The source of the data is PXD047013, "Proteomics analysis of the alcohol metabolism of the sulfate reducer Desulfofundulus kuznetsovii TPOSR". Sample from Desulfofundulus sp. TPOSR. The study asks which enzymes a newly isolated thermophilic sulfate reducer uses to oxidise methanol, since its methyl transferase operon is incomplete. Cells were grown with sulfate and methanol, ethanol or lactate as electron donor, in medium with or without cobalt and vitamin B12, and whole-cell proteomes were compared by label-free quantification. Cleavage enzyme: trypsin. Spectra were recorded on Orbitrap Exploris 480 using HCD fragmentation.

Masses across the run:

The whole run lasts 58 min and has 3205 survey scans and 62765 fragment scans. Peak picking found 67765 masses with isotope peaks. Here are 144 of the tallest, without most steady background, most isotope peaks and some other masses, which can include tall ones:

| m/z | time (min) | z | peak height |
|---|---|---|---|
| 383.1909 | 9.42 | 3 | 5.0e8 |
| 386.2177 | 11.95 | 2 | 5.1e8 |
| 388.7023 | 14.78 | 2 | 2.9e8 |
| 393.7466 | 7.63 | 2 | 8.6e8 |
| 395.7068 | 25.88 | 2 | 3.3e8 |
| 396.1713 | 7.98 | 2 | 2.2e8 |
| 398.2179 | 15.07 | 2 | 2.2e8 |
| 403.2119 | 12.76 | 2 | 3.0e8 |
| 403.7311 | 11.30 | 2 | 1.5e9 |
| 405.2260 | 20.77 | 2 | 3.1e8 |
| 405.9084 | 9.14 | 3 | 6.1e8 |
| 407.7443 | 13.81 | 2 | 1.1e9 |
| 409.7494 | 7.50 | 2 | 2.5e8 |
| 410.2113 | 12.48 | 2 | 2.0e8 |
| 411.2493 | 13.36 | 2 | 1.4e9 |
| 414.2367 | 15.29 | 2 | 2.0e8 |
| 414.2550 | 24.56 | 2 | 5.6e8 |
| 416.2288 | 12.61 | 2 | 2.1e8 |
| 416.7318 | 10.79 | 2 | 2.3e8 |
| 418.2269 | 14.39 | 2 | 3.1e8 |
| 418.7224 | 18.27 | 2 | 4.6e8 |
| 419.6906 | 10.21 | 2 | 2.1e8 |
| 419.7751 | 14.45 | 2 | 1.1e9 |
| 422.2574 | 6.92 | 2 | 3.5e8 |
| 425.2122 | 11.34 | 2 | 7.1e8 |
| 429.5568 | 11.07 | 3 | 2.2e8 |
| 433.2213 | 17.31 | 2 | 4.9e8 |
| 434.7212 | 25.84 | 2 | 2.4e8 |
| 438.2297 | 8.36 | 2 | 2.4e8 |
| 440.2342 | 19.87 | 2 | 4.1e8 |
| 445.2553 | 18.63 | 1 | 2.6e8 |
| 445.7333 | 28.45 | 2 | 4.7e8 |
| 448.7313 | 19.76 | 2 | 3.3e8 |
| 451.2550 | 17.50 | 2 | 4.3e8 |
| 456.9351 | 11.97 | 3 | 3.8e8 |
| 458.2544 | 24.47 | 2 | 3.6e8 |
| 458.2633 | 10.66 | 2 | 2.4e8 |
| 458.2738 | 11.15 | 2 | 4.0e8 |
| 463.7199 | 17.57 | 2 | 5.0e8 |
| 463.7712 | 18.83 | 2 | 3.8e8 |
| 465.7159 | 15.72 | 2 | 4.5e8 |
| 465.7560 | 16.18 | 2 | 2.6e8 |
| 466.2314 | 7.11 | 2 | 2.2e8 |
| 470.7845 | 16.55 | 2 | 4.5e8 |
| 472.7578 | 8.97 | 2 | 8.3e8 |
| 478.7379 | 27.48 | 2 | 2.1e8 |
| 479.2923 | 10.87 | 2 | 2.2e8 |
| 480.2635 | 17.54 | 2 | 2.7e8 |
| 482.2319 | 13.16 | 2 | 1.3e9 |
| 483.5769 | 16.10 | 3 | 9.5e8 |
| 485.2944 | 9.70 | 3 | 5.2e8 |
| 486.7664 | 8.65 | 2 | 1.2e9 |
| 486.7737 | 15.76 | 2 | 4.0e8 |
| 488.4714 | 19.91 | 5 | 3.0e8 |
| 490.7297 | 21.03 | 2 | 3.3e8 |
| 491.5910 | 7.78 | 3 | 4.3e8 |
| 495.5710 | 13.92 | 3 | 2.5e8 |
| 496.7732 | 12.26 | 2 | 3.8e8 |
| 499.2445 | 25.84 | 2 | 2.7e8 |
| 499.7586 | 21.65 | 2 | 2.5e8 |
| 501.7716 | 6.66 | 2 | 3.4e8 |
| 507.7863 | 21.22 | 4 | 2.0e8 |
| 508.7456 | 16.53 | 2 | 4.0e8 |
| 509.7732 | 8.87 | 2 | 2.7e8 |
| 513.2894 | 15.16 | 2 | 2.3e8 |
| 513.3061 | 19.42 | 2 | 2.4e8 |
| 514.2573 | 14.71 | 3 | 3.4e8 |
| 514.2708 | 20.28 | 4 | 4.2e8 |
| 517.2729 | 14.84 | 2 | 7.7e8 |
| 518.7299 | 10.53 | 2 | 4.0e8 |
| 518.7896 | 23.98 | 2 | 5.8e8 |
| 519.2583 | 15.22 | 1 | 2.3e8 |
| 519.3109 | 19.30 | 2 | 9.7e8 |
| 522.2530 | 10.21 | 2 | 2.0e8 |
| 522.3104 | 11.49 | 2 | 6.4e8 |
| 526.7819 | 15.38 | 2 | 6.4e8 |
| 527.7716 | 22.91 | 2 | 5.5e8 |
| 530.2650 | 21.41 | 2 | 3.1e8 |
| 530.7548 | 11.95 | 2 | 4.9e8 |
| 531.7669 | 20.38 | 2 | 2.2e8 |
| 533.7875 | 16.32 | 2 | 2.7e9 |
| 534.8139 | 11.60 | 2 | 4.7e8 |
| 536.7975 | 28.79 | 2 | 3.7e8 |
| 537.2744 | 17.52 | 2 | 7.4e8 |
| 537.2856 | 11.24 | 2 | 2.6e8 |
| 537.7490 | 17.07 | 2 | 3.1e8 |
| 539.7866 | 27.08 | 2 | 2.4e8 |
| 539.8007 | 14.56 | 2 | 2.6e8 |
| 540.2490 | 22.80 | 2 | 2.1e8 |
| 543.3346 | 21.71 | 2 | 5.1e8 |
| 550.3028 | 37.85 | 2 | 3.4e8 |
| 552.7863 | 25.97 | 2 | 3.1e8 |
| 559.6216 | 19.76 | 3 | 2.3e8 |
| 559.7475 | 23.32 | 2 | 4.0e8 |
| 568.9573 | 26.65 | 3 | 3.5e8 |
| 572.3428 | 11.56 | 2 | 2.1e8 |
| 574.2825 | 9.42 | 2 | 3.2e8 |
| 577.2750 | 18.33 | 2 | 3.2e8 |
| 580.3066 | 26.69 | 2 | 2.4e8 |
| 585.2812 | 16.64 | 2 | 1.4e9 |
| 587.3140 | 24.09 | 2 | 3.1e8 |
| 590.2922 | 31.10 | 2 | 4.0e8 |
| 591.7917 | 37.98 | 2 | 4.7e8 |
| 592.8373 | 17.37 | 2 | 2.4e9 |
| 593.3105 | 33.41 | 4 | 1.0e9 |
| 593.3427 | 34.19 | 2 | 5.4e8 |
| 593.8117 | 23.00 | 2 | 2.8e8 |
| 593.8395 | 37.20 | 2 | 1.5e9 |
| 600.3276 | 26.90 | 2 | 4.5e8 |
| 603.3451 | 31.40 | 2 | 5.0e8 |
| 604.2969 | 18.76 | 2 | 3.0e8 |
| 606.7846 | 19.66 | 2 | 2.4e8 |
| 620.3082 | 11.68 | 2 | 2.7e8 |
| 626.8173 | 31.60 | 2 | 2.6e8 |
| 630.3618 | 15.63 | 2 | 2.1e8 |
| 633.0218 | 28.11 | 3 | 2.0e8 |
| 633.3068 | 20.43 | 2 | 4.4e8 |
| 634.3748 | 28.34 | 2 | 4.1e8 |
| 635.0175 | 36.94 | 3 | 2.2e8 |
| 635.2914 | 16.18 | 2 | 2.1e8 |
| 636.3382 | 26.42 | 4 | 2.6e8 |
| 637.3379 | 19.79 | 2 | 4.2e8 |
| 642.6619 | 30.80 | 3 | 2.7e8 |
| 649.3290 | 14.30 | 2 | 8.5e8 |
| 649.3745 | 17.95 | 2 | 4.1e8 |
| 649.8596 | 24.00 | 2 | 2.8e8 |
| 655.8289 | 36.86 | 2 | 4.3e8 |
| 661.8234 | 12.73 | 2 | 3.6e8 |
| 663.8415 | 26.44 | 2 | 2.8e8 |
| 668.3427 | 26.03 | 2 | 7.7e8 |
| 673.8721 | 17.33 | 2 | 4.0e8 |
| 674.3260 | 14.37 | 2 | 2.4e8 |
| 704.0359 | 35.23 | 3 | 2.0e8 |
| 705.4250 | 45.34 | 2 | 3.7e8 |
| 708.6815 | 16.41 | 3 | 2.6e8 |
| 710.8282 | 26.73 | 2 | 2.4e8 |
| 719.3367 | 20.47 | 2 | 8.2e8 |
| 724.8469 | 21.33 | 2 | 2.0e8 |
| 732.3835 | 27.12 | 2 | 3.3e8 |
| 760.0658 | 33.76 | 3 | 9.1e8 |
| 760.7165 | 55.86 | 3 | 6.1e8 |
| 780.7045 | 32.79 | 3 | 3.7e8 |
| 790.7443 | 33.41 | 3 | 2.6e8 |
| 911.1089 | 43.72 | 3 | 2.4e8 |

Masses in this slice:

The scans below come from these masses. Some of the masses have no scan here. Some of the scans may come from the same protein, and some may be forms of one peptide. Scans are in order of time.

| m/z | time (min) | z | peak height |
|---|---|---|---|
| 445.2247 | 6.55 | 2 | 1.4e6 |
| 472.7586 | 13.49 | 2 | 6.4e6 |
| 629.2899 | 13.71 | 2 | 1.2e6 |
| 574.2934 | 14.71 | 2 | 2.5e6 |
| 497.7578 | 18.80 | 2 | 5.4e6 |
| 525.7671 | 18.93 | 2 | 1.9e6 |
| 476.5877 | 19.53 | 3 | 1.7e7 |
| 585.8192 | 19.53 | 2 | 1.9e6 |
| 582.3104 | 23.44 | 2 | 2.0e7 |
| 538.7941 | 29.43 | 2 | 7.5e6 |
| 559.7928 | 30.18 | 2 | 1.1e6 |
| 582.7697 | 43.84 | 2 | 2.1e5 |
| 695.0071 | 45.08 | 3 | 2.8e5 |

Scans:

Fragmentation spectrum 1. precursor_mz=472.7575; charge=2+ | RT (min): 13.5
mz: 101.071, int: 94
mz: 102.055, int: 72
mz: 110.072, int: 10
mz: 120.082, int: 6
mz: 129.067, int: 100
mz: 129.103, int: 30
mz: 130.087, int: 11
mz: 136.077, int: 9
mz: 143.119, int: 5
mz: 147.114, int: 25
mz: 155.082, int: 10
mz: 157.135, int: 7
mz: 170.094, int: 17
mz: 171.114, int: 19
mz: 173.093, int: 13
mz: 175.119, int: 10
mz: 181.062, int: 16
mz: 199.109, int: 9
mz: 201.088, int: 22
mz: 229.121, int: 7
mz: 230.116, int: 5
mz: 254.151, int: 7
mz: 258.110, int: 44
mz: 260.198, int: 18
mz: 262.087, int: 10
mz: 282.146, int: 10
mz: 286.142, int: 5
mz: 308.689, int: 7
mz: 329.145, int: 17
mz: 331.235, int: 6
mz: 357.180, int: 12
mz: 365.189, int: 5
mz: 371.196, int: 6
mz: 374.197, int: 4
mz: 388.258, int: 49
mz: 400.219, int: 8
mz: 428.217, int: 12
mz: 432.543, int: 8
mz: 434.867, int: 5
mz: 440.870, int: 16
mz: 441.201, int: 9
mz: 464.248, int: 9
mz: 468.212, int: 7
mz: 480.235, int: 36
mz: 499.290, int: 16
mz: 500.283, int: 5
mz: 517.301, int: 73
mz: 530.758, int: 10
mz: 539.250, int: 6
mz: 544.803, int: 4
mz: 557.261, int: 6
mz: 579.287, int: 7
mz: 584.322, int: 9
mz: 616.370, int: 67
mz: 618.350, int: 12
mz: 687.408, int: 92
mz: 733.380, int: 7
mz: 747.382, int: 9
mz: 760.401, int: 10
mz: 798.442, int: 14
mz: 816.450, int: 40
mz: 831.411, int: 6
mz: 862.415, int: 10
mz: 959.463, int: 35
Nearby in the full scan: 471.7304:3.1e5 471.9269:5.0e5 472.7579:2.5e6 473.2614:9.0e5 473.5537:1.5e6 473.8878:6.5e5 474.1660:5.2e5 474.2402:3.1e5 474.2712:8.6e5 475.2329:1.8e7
Best candidate: GAEAVEGAIK
Match confidence: 95%
Next best: GAEAVEGALK 5%
Source protein: Putrescine aminotransferase (SAMN02745219_02967, A0A1M6KTR8, Desulfofundulus thermosubterraneus)
What each peak is, assuming the first: y1 at 147.114, y2 at 260.198, y3 at 331.235, y4 at 388.258, y5 at 517.301, y6 at 616.370, y6²⁺ at 308.689, y7 at 687.408, y8 at 816.450, b2 at 129.067, b3 at 258.110, b4 at 329.145, b5 at 428.217, b6 at 557.261, y1-H2O at 129.103, y1-NH3 at 130.087, y5-H2O at 499.290, y8-H2O at 798.442, y8-NH3²⁺ at 400.219, b6-H2O at 539.250, a2 at 101.071, a3 at 230.116, precursor-NH3²⁺ at 464.248, AV-CO internal at 143.119, AV internal at 171.114, AE-CO internal at 173.093, AE internal at 201.088, VE internal at 229.121, VEG internal at 286.142, AVEG internal at 357.180, AEAV internal at 371.196, Imm-E at 102.055

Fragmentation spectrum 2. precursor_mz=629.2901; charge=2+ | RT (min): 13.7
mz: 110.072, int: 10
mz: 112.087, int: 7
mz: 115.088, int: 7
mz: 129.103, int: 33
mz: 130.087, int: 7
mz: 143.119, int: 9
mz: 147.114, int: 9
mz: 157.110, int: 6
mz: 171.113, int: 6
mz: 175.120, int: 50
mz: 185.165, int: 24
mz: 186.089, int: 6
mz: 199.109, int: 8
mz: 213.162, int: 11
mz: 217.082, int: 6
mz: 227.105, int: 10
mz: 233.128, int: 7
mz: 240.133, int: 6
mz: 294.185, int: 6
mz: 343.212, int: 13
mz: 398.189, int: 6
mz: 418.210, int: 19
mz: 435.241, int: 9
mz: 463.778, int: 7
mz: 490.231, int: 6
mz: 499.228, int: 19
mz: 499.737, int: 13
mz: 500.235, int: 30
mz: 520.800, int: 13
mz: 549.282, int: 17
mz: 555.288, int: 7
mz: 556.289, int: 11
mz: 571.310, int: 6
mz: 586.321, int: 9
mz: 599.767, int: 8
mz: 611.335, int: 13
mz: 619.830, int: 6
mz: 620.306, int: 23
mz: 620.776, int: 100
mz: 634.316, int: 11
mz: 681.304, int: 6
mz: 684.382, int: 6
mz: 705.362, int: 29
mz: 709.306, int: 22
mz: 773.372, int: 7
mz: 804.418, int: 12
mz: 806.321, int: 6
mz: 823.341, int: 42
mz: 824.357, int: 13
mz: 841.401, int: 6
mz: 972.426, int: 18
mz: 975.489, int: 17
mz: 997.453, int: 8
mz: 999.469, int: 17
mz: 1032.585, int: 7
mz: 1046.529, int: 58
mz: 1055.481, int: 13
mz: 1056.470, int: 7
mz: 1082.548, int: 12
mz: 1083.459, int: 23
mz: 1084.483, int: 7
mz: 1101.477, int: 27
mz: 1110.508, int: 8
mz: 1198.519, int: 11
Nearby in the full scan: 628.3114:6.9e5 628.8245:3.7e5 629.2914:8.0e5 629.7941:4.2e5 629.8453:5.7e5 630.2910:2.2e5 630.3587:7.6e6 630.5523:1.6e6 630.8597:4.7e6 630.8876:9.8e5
Best candidate: REMYENPYR
Match confidence: 99%
Source protein: Acetyl-CoA carboxylase, carboxyltransferase component (SAMN02745219_00002, A0A1M6A4P3, Desulfofundulus thermosubterraneus)
What each peak is: y1 at 175.120, y3 at 435.241, y4 at 549.282, y6 at 841.401, y7 at 972.426, y8 at 1101.477, b5 at 709.306, b6 at 823.341, b8 at 1083.459, y1-H2O at 157.110, y3-NH3 at 418.210, y6-NH3 at 824.357, b6-NH3 at 806.321, a5 at 681.304, precursor-NH3²⁺ at 620.776, Imm-R-NH3 at 112.087

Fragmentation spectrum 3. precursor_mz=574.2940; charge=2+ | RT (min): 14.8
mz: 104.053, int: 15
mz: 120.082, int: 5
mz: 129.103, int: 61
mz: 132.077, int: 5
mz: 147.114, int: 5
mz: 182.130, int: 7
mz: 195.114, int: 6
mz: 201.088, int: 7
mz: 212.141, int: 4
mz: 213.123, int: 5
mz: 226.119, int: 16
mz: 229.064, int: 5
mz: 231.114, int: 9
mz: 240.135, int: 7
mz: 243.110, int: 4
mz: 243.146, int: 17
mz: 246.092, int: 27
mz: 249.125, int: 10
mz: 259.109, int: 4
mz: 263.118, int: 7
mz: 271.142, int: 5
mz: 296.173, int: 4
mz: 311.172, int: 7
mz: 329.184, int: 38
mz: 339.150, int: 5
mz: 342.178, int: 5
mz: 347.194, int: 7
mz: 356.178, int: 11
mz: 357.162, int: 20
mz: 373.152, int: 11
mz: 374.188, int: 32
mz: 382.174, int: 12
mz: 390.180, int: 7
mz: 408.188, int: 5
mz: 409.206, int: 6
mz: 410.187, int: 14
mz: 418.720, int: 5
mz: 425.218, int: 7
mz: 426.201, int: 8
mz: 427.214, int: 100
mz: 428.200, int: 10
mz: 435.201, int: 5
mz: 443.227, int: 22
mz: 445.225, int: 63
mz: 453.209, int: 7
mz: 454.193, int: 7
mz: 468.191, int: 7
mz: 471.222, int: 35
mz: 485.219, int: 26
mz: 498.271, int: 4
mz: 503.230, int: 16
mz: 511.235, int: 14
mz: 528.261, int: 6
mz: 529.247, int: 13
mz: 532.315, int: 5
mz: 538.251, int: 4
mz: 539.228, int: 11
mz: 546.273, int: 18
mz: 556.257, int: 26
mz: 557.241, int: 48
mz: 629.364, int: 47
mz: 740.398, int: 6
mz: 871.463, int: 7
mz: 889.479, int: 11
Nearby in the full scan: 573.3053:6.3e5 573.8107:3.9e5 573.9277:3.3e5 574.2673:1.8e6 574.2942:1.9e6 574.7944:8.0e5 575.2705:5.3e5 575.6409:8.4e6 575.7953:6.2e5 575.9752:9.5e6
Best candidate: EFNQPGGLASK
Match confidence: 85%
Source protein: Putrescine aminotransferase (SAMN02745219_02967, A0A1M6KTR8, Desulfofundulus thermosubterraneus)
What each peak is: y1 at 147.114, y6 at 532.315, y7 at 629.364, y9 at 871.463, y1-H2O at 129.103, y8-NH3 at 740.398, b2-H2O at 259.109, b3-H2O at 373.152, a2 at 249.125, Imm-F at 120.082

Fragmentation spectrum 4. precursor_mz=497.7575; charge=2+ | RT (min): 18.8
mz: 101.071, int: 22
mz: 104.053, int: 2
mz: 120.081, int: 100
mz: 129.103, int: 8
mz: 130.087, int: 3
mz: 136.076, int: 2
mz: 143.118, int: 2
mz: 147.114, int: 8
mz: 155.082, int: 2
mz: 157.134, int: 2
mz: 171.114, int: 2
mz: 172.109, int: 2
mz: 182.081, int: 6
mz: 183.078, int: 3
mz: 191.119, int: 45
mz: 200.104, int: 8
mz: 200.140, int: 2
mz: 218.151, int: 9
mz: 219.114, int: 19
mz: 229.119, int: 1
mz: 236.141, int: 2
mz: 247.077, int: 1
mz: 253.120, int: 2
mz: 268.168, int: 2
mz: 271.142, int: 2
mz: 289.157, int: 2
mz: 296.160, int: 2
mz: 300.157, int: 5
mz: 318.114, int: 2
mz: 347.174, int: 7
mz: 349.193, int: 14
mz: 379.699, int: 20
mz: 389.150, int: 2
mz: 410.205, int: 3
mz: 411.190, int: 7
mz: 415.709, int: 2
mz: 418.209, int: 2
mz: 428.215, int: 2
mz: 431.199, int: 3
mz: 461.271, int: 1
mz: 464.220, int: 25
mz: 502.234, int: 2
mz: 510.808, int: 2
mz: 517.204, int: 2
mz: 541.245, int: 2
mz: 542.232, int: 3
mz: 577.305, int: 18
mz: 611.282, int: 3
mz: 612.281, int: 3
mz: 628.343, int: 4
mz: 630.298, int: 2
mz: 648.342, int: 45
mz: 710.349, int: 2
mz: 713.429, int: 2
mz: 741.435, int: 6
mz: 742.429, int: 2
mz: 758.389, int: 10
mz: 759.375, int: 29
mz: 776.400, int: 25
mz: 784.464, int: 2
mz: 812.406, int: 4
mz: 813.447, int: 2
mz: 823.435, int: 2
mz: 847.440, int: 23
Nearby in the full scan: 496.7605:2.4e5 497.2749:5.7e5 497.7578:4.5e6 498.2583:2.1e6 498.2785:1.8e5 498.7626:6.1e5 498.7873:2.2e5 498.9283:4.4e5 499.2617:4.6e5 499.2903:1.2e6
Best candidate: FAQAIDMAK
Match confidence: 99%
Source protein: Acetyl-CoA carboxylase, carboxyltransferase component (SAMN02745219_00002, A0A1M6A4P3, Desulfofundulus thermosubterraneus)
What each peak is: y1 at 147.114, y2 at 218.151, y3 at 349.193, y4 at 464.220, y5 at 577.305, y5²⁺ at 289.157, y6 at 648.342, y7 at 776.400, y8 at 847.440, b2 at 219.114, b3 at 347.174, b4 at 418.209, y1-H2O at 129.103, y1-NH3 at 130.087, y2-H2O at 200.140, y7-H2O at 758.389, y7-NH3 at 759.375, y7-H2O²⁺ at 379.699, y8-NH3²⁺ at 415.709, a2 at 191.119, AQ-CO internal at 172.109, AQ internal at 200.104, ID internal at 229.119, DM internal at 247.077, AQA internal at 271.142, AID internal at 300.157, DMA internal at 318.114, QAID internal at 428.215, AIDM internal at 431.199, Imm-Q at 101.071, Imm-M at 104.053, Imm-F at 120.081

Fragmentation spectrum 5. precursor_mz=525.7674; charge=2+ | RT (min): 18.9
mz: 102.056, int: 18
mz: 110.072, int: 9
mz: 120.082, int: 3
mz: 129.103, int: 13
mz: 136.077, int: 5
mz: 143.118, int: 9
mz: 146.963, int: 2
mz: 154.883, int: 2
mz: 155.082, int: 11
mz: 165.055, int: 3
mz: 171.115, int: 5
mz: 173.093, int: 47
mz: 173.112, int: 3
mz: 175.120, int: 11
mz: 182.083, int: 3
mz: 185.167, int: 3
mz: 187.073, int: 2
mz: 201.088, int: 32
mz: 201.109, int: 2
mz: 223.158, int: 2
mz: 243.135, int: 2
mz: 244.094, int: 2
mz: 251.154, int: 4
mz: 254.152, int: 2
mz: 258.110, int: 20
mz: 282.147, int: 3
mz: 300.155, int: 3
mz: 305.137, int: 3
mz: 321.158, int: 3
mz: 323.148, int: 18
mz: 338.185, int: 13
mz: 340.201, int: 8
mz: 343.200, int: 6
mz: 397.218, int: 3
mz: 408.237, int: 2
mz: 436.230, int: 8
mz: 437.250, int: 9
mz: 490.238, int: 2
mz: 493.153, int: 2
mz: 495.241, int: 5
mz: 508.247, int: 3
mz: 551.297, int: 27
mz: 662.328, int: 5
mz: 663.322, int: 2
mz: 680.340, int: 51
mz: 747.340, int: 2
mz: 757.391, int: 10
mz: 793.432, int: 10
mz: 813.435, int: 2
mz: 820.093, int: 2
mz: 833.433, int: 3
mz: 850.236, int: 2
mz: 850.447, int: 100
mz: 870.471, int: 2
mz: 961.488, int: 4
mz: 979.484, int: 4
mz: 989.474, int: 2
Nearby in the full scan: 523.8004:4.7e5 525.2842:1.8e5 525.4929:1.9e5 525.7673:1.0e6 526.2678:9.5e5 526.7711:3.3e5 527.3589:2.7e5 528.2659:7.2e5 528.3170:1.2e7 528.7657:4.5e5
Best candidate: AEGLENVYR
Match confidence: 99%
Source protein: Aspartate aminotransferase (SAMN02745219_03141, A0A1M6LFM0, Desulfofundulus thermosubterraneus)
What each peak is: y1 at 175.120, y2 at 338.185, y3 at 437.250, y4 at 551.297, y5 at 680.340, y6 at 793.432, y6²⁺ at 397.218, y7 at 850.447, y8 at 979.484, b2 at 201.088, b3 at 258.110, y2-NH3 at 321.158, y5-H2O at 662.328, y8-H2O at 961.488, a2 at 173.093, GL-CO internal at 143.118, GL internal at 171.115, EG internal at 187.073, LE internal at 243.135, EN internal at 244.094, EGL-H2O internal at 282.147, EGL internal at 300.155, Imm-E at 102.056, Imm-Y at 136.077

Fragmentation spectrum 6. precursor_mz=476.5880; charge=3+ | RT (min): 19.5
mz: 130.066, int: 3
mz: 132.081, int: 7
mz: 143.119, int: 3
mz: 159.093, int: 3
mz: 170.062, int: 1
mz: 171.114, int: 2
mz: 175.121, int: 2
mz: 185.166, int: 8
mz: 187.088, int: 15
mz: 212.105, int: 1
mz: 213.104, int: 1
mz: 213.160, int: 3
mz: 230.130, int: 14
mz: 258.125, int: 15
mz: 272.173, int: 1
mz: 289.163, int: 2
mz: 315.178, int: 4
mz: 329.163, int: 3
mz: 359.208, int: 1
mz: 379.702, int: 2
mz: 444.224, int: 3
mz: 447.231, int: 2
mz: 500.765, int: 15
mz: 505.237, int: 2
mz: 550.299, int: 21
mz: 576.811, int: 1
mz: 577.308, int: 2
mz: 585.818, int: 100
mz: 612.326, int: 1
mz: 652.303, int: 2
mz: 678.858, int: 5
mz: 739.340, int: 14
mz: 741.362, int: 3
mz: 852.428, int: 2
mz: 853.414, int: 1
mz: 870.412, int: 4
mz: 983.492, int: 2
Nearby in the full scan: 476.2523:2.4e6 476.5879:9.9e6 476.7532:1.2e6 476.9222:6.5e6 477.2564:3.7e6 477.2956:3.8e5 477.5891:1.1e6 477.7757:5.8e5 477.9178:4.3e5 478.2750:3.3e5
Best candidate: AWAVIEENRSPR
Match confidence: 99%
Source protein: Aspartate aminotransferase (SAMN02745219_03141, A0A1M6LFM0, Desulfofundulus thermosubterraneus)
What each peak is: y1 at 175.121, y2 at 272.173, y3 at 359.208, y5²⁺ at 315.178, y6²⁺ at 379.702, y7²⁺ at 444.224, y8²⁺ at 500.765, y9²⁺ at 550.299, y10²⁺ at 585.818, y11²⁺ at 678.858, b2 at 258.125, b3 at 329.163, y5-NH3 at 612.326, y6-NH3 at 741.362, y7-NH3 at 870.412, y8-NH3 at 983.492, y10-H2O²⁺ at 576.811, y10-NH3²⁺ at 577.308, a2 at 230.130, AV-CO internal at 143.119, AV internal at 171.114, VI-CO internal at 185.166, VI internal at 213.160, Imm-W at 159.093

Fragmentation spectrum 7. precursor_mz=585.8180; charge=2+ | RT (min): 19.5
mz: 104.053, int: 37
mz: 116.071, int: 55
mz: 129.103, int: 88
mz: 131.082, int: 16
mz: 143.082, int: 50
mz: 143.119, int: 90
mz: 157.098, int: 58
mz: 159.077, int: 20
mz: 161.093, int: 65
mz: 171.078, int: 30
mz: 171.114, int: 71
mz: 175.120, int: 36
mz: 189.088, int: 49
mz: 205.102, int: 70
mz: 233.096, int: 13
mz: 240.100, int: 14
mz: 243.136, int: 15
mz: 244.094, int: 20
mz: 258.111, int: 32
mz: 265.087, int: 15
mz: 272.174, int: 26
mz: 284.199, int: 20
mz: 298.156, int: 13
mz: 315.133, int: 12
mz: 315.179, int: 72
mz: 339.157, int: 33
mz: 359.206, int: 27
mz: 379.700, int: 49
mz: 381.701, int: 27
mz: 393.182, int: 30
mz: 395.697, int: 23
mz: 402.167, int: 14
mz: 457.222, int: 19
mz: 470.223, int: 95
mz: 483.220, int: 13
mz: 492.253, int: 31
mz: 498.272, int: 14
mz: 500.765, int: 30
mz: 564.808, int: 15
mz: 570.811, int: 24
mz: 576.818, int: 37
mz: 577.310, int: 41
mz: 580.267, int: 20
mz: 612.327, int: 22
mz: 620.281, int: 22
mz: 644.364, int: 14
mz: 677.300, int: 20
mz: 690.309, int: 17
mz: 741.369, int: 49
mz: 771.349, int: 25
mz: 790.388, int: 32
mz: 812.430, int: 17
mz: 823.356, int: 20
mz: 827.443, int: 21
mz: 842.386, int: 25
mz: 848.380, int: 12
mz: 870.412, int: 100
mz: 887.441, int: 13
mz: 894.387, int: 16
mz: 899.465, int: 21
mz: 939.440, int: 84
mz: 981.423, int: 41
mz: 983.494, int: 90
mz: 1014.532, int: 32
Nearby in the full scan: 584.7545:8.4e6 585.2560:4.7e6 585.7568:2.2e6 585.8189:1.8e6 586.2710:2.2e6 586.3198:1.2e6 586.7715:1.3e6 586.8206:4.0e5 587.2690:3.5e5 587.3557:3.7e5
Compared with scan 6, this peptide measures about 257.12 Da lighter. The two peak together, so the shorter may have broken off the longer in the ion source. The peaks in common include scan 6's y1, y2, y3, y5²⁺, y6²⁺ and y8²⁺.
Best candidate: AVIEENRSPR
Match confidence: 99%
Source protein: Aspartate aminotransferase (SAMN02745219_03141, A0A1M6LFM0, Desulfofundulus thermosubterraneus)
What each peak is: y1 at 175.120, y2 at 272.174, y3 at 359.206, y5²⁺ at 315.179, y6²⁺ at 379.700, y7 at 887.441, y8²⁺ at 500.765, b2 at 171.114, b3 at 284.199, b7 at 812.430, b8 at 899.465, y5-NH3 at 612.327, y6-NH3 at 741.369, y7-NH3 at 870.412, y8-NH3 at 983.494, y8-NH3²⁺ at 492.253, a2 at 143.119, precursor-H2O²⁺ at 576.818, precursor-NH3²⁺ at 577.310

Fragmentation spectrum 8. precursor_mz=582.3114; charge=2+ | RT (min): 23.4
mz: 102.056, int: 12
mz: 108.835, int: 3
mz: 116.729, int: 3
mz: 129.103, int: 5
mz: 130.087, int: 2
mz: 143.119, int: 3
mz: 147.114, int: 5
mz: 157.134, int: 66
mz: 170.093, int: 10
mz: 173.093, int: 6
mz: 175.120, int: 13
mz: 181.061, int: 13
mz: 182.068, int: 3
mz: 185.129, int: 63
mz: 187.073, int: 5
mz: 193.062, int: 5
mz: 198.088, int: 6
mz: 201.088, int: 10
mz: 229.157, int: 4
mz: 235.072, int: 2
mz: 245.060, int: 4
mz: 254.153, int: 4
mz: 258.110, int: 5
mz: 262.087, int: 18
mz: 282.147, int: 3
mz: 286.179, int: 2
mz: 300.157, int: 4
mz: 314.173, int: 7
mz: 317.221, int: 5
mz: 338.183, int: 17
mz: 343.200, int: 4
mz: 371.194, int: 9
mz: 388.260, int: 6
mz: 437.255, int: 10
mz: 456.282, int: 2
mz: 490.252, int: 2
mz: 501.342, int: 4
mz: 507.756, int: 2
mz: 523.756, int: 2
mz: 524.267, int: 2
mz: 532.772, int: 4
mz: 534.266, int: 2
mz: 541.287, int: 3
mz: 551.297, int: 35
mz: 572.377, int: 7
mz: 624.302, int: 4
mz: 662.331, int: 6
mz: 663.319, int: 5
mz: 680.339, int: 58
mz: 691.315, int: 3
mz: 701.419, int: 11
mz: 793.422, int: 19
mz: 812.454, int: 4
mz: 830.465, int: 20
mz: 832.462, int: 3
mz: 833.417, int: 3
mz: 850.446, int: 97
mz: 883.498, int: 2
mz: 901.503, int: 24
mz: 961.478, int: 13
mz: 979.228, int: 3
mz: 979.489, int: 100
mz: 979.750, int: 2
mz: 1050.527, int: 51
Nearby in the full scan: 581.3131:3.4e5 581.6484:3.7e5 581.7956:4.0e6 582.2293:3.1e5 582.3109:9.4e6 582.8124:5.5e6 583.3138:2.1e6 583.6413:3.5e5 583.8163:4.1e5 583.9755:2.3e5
Compared with scan 5, the neutral mass is about 113.09 Da heavier. The peaks in common include that scan's y1, y2, y3, y4, y5, y6, y7 and y8. Moved by the same mass: scan 5's b2 to 314.173 (b3 here), b3 to 371.194 (b4 here).
Best candidate: LAEGLENVYR
Match confidence: 99%
Source protein: Aspartate aminotransferase (SAMN02745219_03141, A0A1M6LFM0, Desulfofundulus thermosubterraneus)
What each peak is: y1 at 175.120, y2 at 338.183, y3 at 437.255, y4 at 551.297, y5 at 680.339, y6 at 793.422, y7 at 850.446, y8 at 979.489, y8²⁺ at 490.252, y9 at 1050.527, b2 at 185.129, b3 at 314.173, b4 at 371.194, y4-NH3 at 534.266, y5-H2O at 662.331, y5-NH3 at 663.319, y7-NH3 at 833.417, y8-H2O at 961.478, a2 at 157.134, a3 at 286.179, a4 at 343.200, AE-CO internal at 173.093, EG internal at 187.073, AE internal at 201.088, AEG internal at 258.110, EGL-H2O internal at 282.147, EGL internal at 300.157, Imm-E at 102.056

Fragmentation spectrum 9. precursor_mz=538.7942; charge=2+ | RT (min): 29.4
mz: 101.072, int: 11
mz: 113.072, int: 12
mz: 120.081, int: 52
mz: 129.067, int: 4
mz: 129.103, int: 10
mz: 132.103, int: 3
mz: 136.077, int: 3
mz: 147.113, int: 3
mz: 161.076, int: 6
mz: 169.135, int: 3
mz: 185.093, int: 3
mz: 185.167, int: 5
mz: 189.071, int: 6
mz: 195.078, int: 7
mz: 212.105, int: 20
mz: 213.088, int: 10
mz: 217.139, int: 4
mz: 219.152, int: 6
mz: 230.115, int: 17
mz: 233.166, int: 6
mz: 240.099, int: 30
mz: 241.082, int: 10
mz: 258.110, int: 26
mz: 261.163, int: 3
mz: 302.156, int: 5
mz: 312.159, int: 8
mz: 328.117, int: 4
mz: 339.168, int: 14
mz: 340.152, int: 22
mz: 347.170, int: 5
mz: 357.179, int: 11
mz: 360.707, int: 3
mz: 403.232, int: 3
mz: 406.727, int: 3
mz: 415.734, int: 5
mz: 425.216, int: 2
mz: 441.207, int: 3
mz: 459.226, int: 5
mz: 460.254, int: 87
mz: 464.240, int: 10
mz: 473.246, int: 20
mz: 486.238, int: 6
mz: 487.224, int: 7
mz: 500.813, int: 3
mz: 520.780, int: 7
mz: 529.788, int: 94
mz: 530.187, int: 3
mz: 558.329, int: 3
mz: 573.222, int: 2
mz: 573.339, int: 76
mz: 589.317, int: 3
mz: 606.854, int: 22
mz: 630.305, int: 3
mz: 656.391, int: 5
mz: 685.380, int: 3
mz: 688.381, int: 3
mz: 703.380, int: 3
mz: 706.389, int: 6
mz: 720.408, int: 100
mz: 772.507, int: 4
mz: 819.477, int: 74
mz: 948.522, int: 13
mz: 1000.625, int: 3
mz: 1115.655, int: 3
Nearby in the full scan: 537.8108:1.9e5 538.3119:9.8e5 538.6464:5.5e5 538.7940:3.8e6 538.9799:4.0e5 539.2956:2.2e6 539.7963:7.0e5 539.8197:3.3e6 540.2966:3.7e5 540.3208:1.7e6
Best candidate: QEVFLGRDL
Match confidence: 99%
Source protein: Aspartate aminotransferase (SAMN02745219_03141, A0A1M6LFM0, Desulfofundulus thermosubterraneus)
What each peak is: y1 at 132.103, y3 at 403.232, y4 at 460.254, y5 at 573.339, y6 at 720.408, y6²⁺ at 360.707, y7 at 819.477, y8 at 948.522, b2 at 258.110, b3 at 357.179, b7²⁺ at 415.734, b8²⁺ at 473.246, y6-NH3 at 703.380, b2-H2O at 240.099, b2-NH3 at 241.082, b3-H2O at 339.168, b3-NH3 at 340.152, b4-H2O at 486.238, b4-NH3 at 487.224, b7-H2O²⁺ at 406.727, b8-H2O²⁺ at 464.240, a1 at 101.072, a2 at 230.115, precursor-H2O²⁺ at 529.788, FL-CO internal at 233.166, FL internal at 261.163, Imm-F at 120.081

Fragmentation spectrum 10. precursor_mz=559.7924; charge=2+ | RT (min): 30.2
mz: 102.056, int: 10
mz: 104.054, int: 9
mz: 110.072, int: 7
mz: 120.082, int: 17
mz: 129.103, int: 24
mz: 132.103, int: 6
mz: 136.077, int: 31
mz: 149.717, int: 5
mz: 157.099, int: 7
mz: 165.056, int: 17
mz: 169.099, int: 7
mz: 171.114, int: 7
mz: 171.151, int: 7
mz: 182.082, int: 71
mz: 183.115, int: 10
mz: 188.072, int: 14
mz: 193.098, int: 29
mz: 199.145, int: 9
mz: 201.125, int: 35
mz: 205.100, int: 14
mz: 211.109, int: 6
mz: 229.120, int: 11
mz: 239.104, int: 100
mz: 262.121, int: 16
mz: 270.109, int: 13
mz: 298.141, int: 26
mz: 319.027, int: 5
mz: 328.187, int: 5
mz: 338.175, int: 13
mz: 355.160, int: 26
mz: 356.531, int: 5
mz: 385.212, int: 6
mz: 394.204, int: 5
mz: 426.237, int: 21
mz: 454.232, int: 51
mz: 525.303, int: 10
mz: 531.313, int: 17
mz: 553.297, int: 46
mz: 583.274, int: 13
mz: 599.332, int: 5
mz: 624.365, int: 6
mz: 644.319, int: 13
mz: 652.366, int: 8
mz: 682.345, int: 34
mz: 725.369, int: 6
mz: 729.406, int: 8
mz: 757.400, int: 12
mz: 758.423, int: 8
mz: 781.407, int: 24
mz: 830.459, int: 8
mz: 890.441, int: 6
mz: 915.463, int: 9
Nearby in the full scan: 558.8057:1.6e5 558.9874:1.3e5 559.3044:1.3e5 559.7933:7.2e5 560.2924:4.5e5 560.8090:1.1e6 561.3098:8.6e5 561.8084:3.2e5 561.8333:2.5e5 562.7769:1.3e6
Best candidate: EVPAEGVVVGY
Match confidence: 99%
Source protein: Acetyl-CoA carboxylase, carboxyltransferase component (SAMN02745219_00002, A0A1M6A4P3, Desulfofundulus thermosubterraneus)
What each peak is: y1 at 182.082, y2 at 239.104, y3 at 338.175, b2 at 229.120, b6 at 583.274, b7 at 682.345, b8 at 781.407, b2-H2O at 211.109, a1 at 102.056, a2 at 201.125, PAE internal at 298.141, EGVV internal at 385.212, PAEGV internal at 454.232, PAEGVV internal at 553.297, Imm-Y at 136.077

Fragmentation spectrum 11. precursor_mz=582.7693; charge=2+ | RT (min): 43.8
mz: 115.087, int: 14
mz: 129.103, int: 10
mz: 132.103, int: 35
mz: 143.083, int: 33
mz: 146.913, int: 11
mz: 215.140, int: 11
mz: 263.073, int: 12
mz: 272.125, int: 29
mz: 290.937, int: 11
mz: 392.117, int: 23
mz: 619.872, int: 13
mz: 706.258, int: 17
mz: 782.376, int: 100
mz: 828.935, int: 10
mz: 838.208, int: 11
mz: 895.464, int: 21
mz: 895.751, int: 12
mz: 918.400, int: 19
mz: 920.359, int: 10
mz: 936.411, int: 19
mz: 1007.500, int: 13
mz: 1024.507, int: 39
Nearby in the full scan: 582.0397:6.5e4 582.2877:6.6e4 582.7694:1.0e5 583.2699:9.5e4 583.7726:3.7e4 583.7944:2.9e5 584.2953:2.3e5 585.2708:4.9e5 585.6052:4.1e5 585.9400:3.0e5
Best candidate: M[Oxidation]DEWQVDIL
Match confidence: 99%
Source protein: Aspartate aminotransferase (SAMN02745219_03141, A0A1M6LFM0, Desulfofundulus thermosubterraneus)
What each peak is: y1 at 132.103, b2 at 263.073, b3 at 392.117, b5 at 706.258, b7 at 920.359

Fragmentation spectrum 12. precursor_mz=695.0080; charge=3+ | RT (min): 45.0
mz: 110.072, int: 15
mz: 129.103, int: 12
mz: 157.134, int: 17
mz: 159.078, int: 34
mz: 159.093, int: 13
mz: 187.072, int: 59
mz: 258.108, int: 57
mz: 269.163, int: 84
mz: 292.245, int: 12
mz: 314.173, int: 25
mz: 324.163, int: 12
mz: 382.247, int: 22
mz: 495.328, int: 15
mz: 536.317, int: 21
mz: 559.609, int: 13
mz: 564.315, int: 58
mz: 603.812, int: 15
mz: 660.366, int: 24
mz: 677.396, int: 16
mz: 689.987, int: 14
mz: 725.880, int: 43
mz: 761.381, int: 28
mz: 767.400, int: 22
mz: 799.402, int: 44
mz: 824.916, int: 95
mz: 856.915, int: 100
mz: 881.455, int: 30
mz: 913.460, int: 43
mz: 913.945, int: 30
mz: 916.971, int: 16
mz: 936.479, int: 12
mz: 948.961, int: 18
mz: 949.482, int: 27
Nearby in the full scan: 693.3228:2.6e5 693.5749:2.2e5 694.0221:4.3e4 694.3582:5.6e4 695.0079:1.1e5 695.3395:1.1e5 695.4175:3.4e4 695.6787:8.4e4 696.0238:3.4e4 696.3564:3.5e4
Best candidate: DAALDM[Oxidation]MLAEGLENVYRR
Match confidence: 85%
Source protein: Aspartate aminotransferase (SAMN02745219_03141, A0A1M6LFM0, Desulfofundulus thermosubterraneus)
What each peak is: y10²⁺ at 603.812, y11²⁺ at 660.366, y12²⁺ at 725.880, y13²⁺ at 799.402, y14²⁺ at 856.915, y15²⁺ at 913.460, y16²⁺ at 948.961, b2 at 187.072, b3 at 258.108, y13-CH4SO²⁺ at 767.400, y14-CH4SO²⁺ at 824.916, y15-CH4SO²⁺ at 881.455, y16-CH4SO²⁺ at 916.971, a2 at 159.078, LAE internal at 314.173

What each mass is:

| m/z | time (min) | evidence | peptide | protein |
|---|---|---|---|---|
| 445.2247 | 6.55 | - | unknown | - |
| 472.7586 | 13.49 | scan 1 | GAEAVEGAIK | Putrescine aminotransferase (A0A1M6KTR8) |
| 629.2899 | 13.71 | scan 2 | REMYENPYR | Acetyl-CoA carboxylase, carboxyltransferase component (A0A1M6A4P3) |
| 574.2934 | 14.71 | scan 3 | EFNQPGGLASK | Putrescine aminotransferase (A0A1M6KTR8) |
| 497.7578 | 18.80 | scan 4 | FAQAIDMAK | Acetyl-CoA carboxylase, carboxyltransferase component (A0A1M6A4P3) |
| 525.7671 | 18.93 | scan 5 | AEGLENVYR | Aspartate aminotransferase (A0A1M6LFM0) |
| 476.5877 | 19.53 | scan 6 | AWAVIEENRSPR | Aspartate aminotransferase (A0A1M6LFM0) |
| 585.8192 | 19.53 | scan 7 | AVIEENRSPR | Aspartate aminotransferase (A0A1M6LFM0) |
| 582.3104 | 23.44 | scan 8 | LAEGLENVYR | Aspartate aminotransferase (A0A1M6LFM0) |
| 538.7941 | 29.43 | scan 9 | QEVFLGRDL | Aspartate aminotransferase (A0A1M6LFM0) |
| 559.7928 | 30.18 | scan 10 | EVPAEGVVVGY | Acetyl-CoA carboxylase, carboxyltransferase component (A0A1M6A4P3) |
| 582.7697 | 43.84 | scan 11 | M[Oxidation]DEWQVDIL | Aspartate aminotransferase (A0A1M6LFM0) |
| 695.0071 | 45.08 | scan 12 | DAALDM[Oxidation]MLAEGLENVYRR | Aspartate aminotransferase (A0A1M6LFM0) |

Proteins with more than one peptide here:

- Scans 1 and 3: 2 peptides of Putrescine aminotransferase (SAMN02745219_02967, A0A1M6KTR8, Desulfofundulus thermosubterraneus). These scans cover residues 135-144 and 373-383 of its 472 residues.
- Scans 2, 4 and 10: 3 peptides of Acetyl-CoA carboxylase, carboxyltransferase component (SAMN02745219_00002, A0A1M6A4P3, Desulfofundulus thermosubterraneus). These scans cover residues 67-77, 107-115 and 461-469 of its 513 residues.
- Scans 5, 6, 7, 8, 9, 11 and 12: 7 peptides of Aspartate aminotransferase (SAMN02745219_03141, A0A1M6LFM0, Desulfofundulus thermosubterraneus). These scans cover residues 177-185, 208-219, 249-266 and 375-383 of its 383 residues.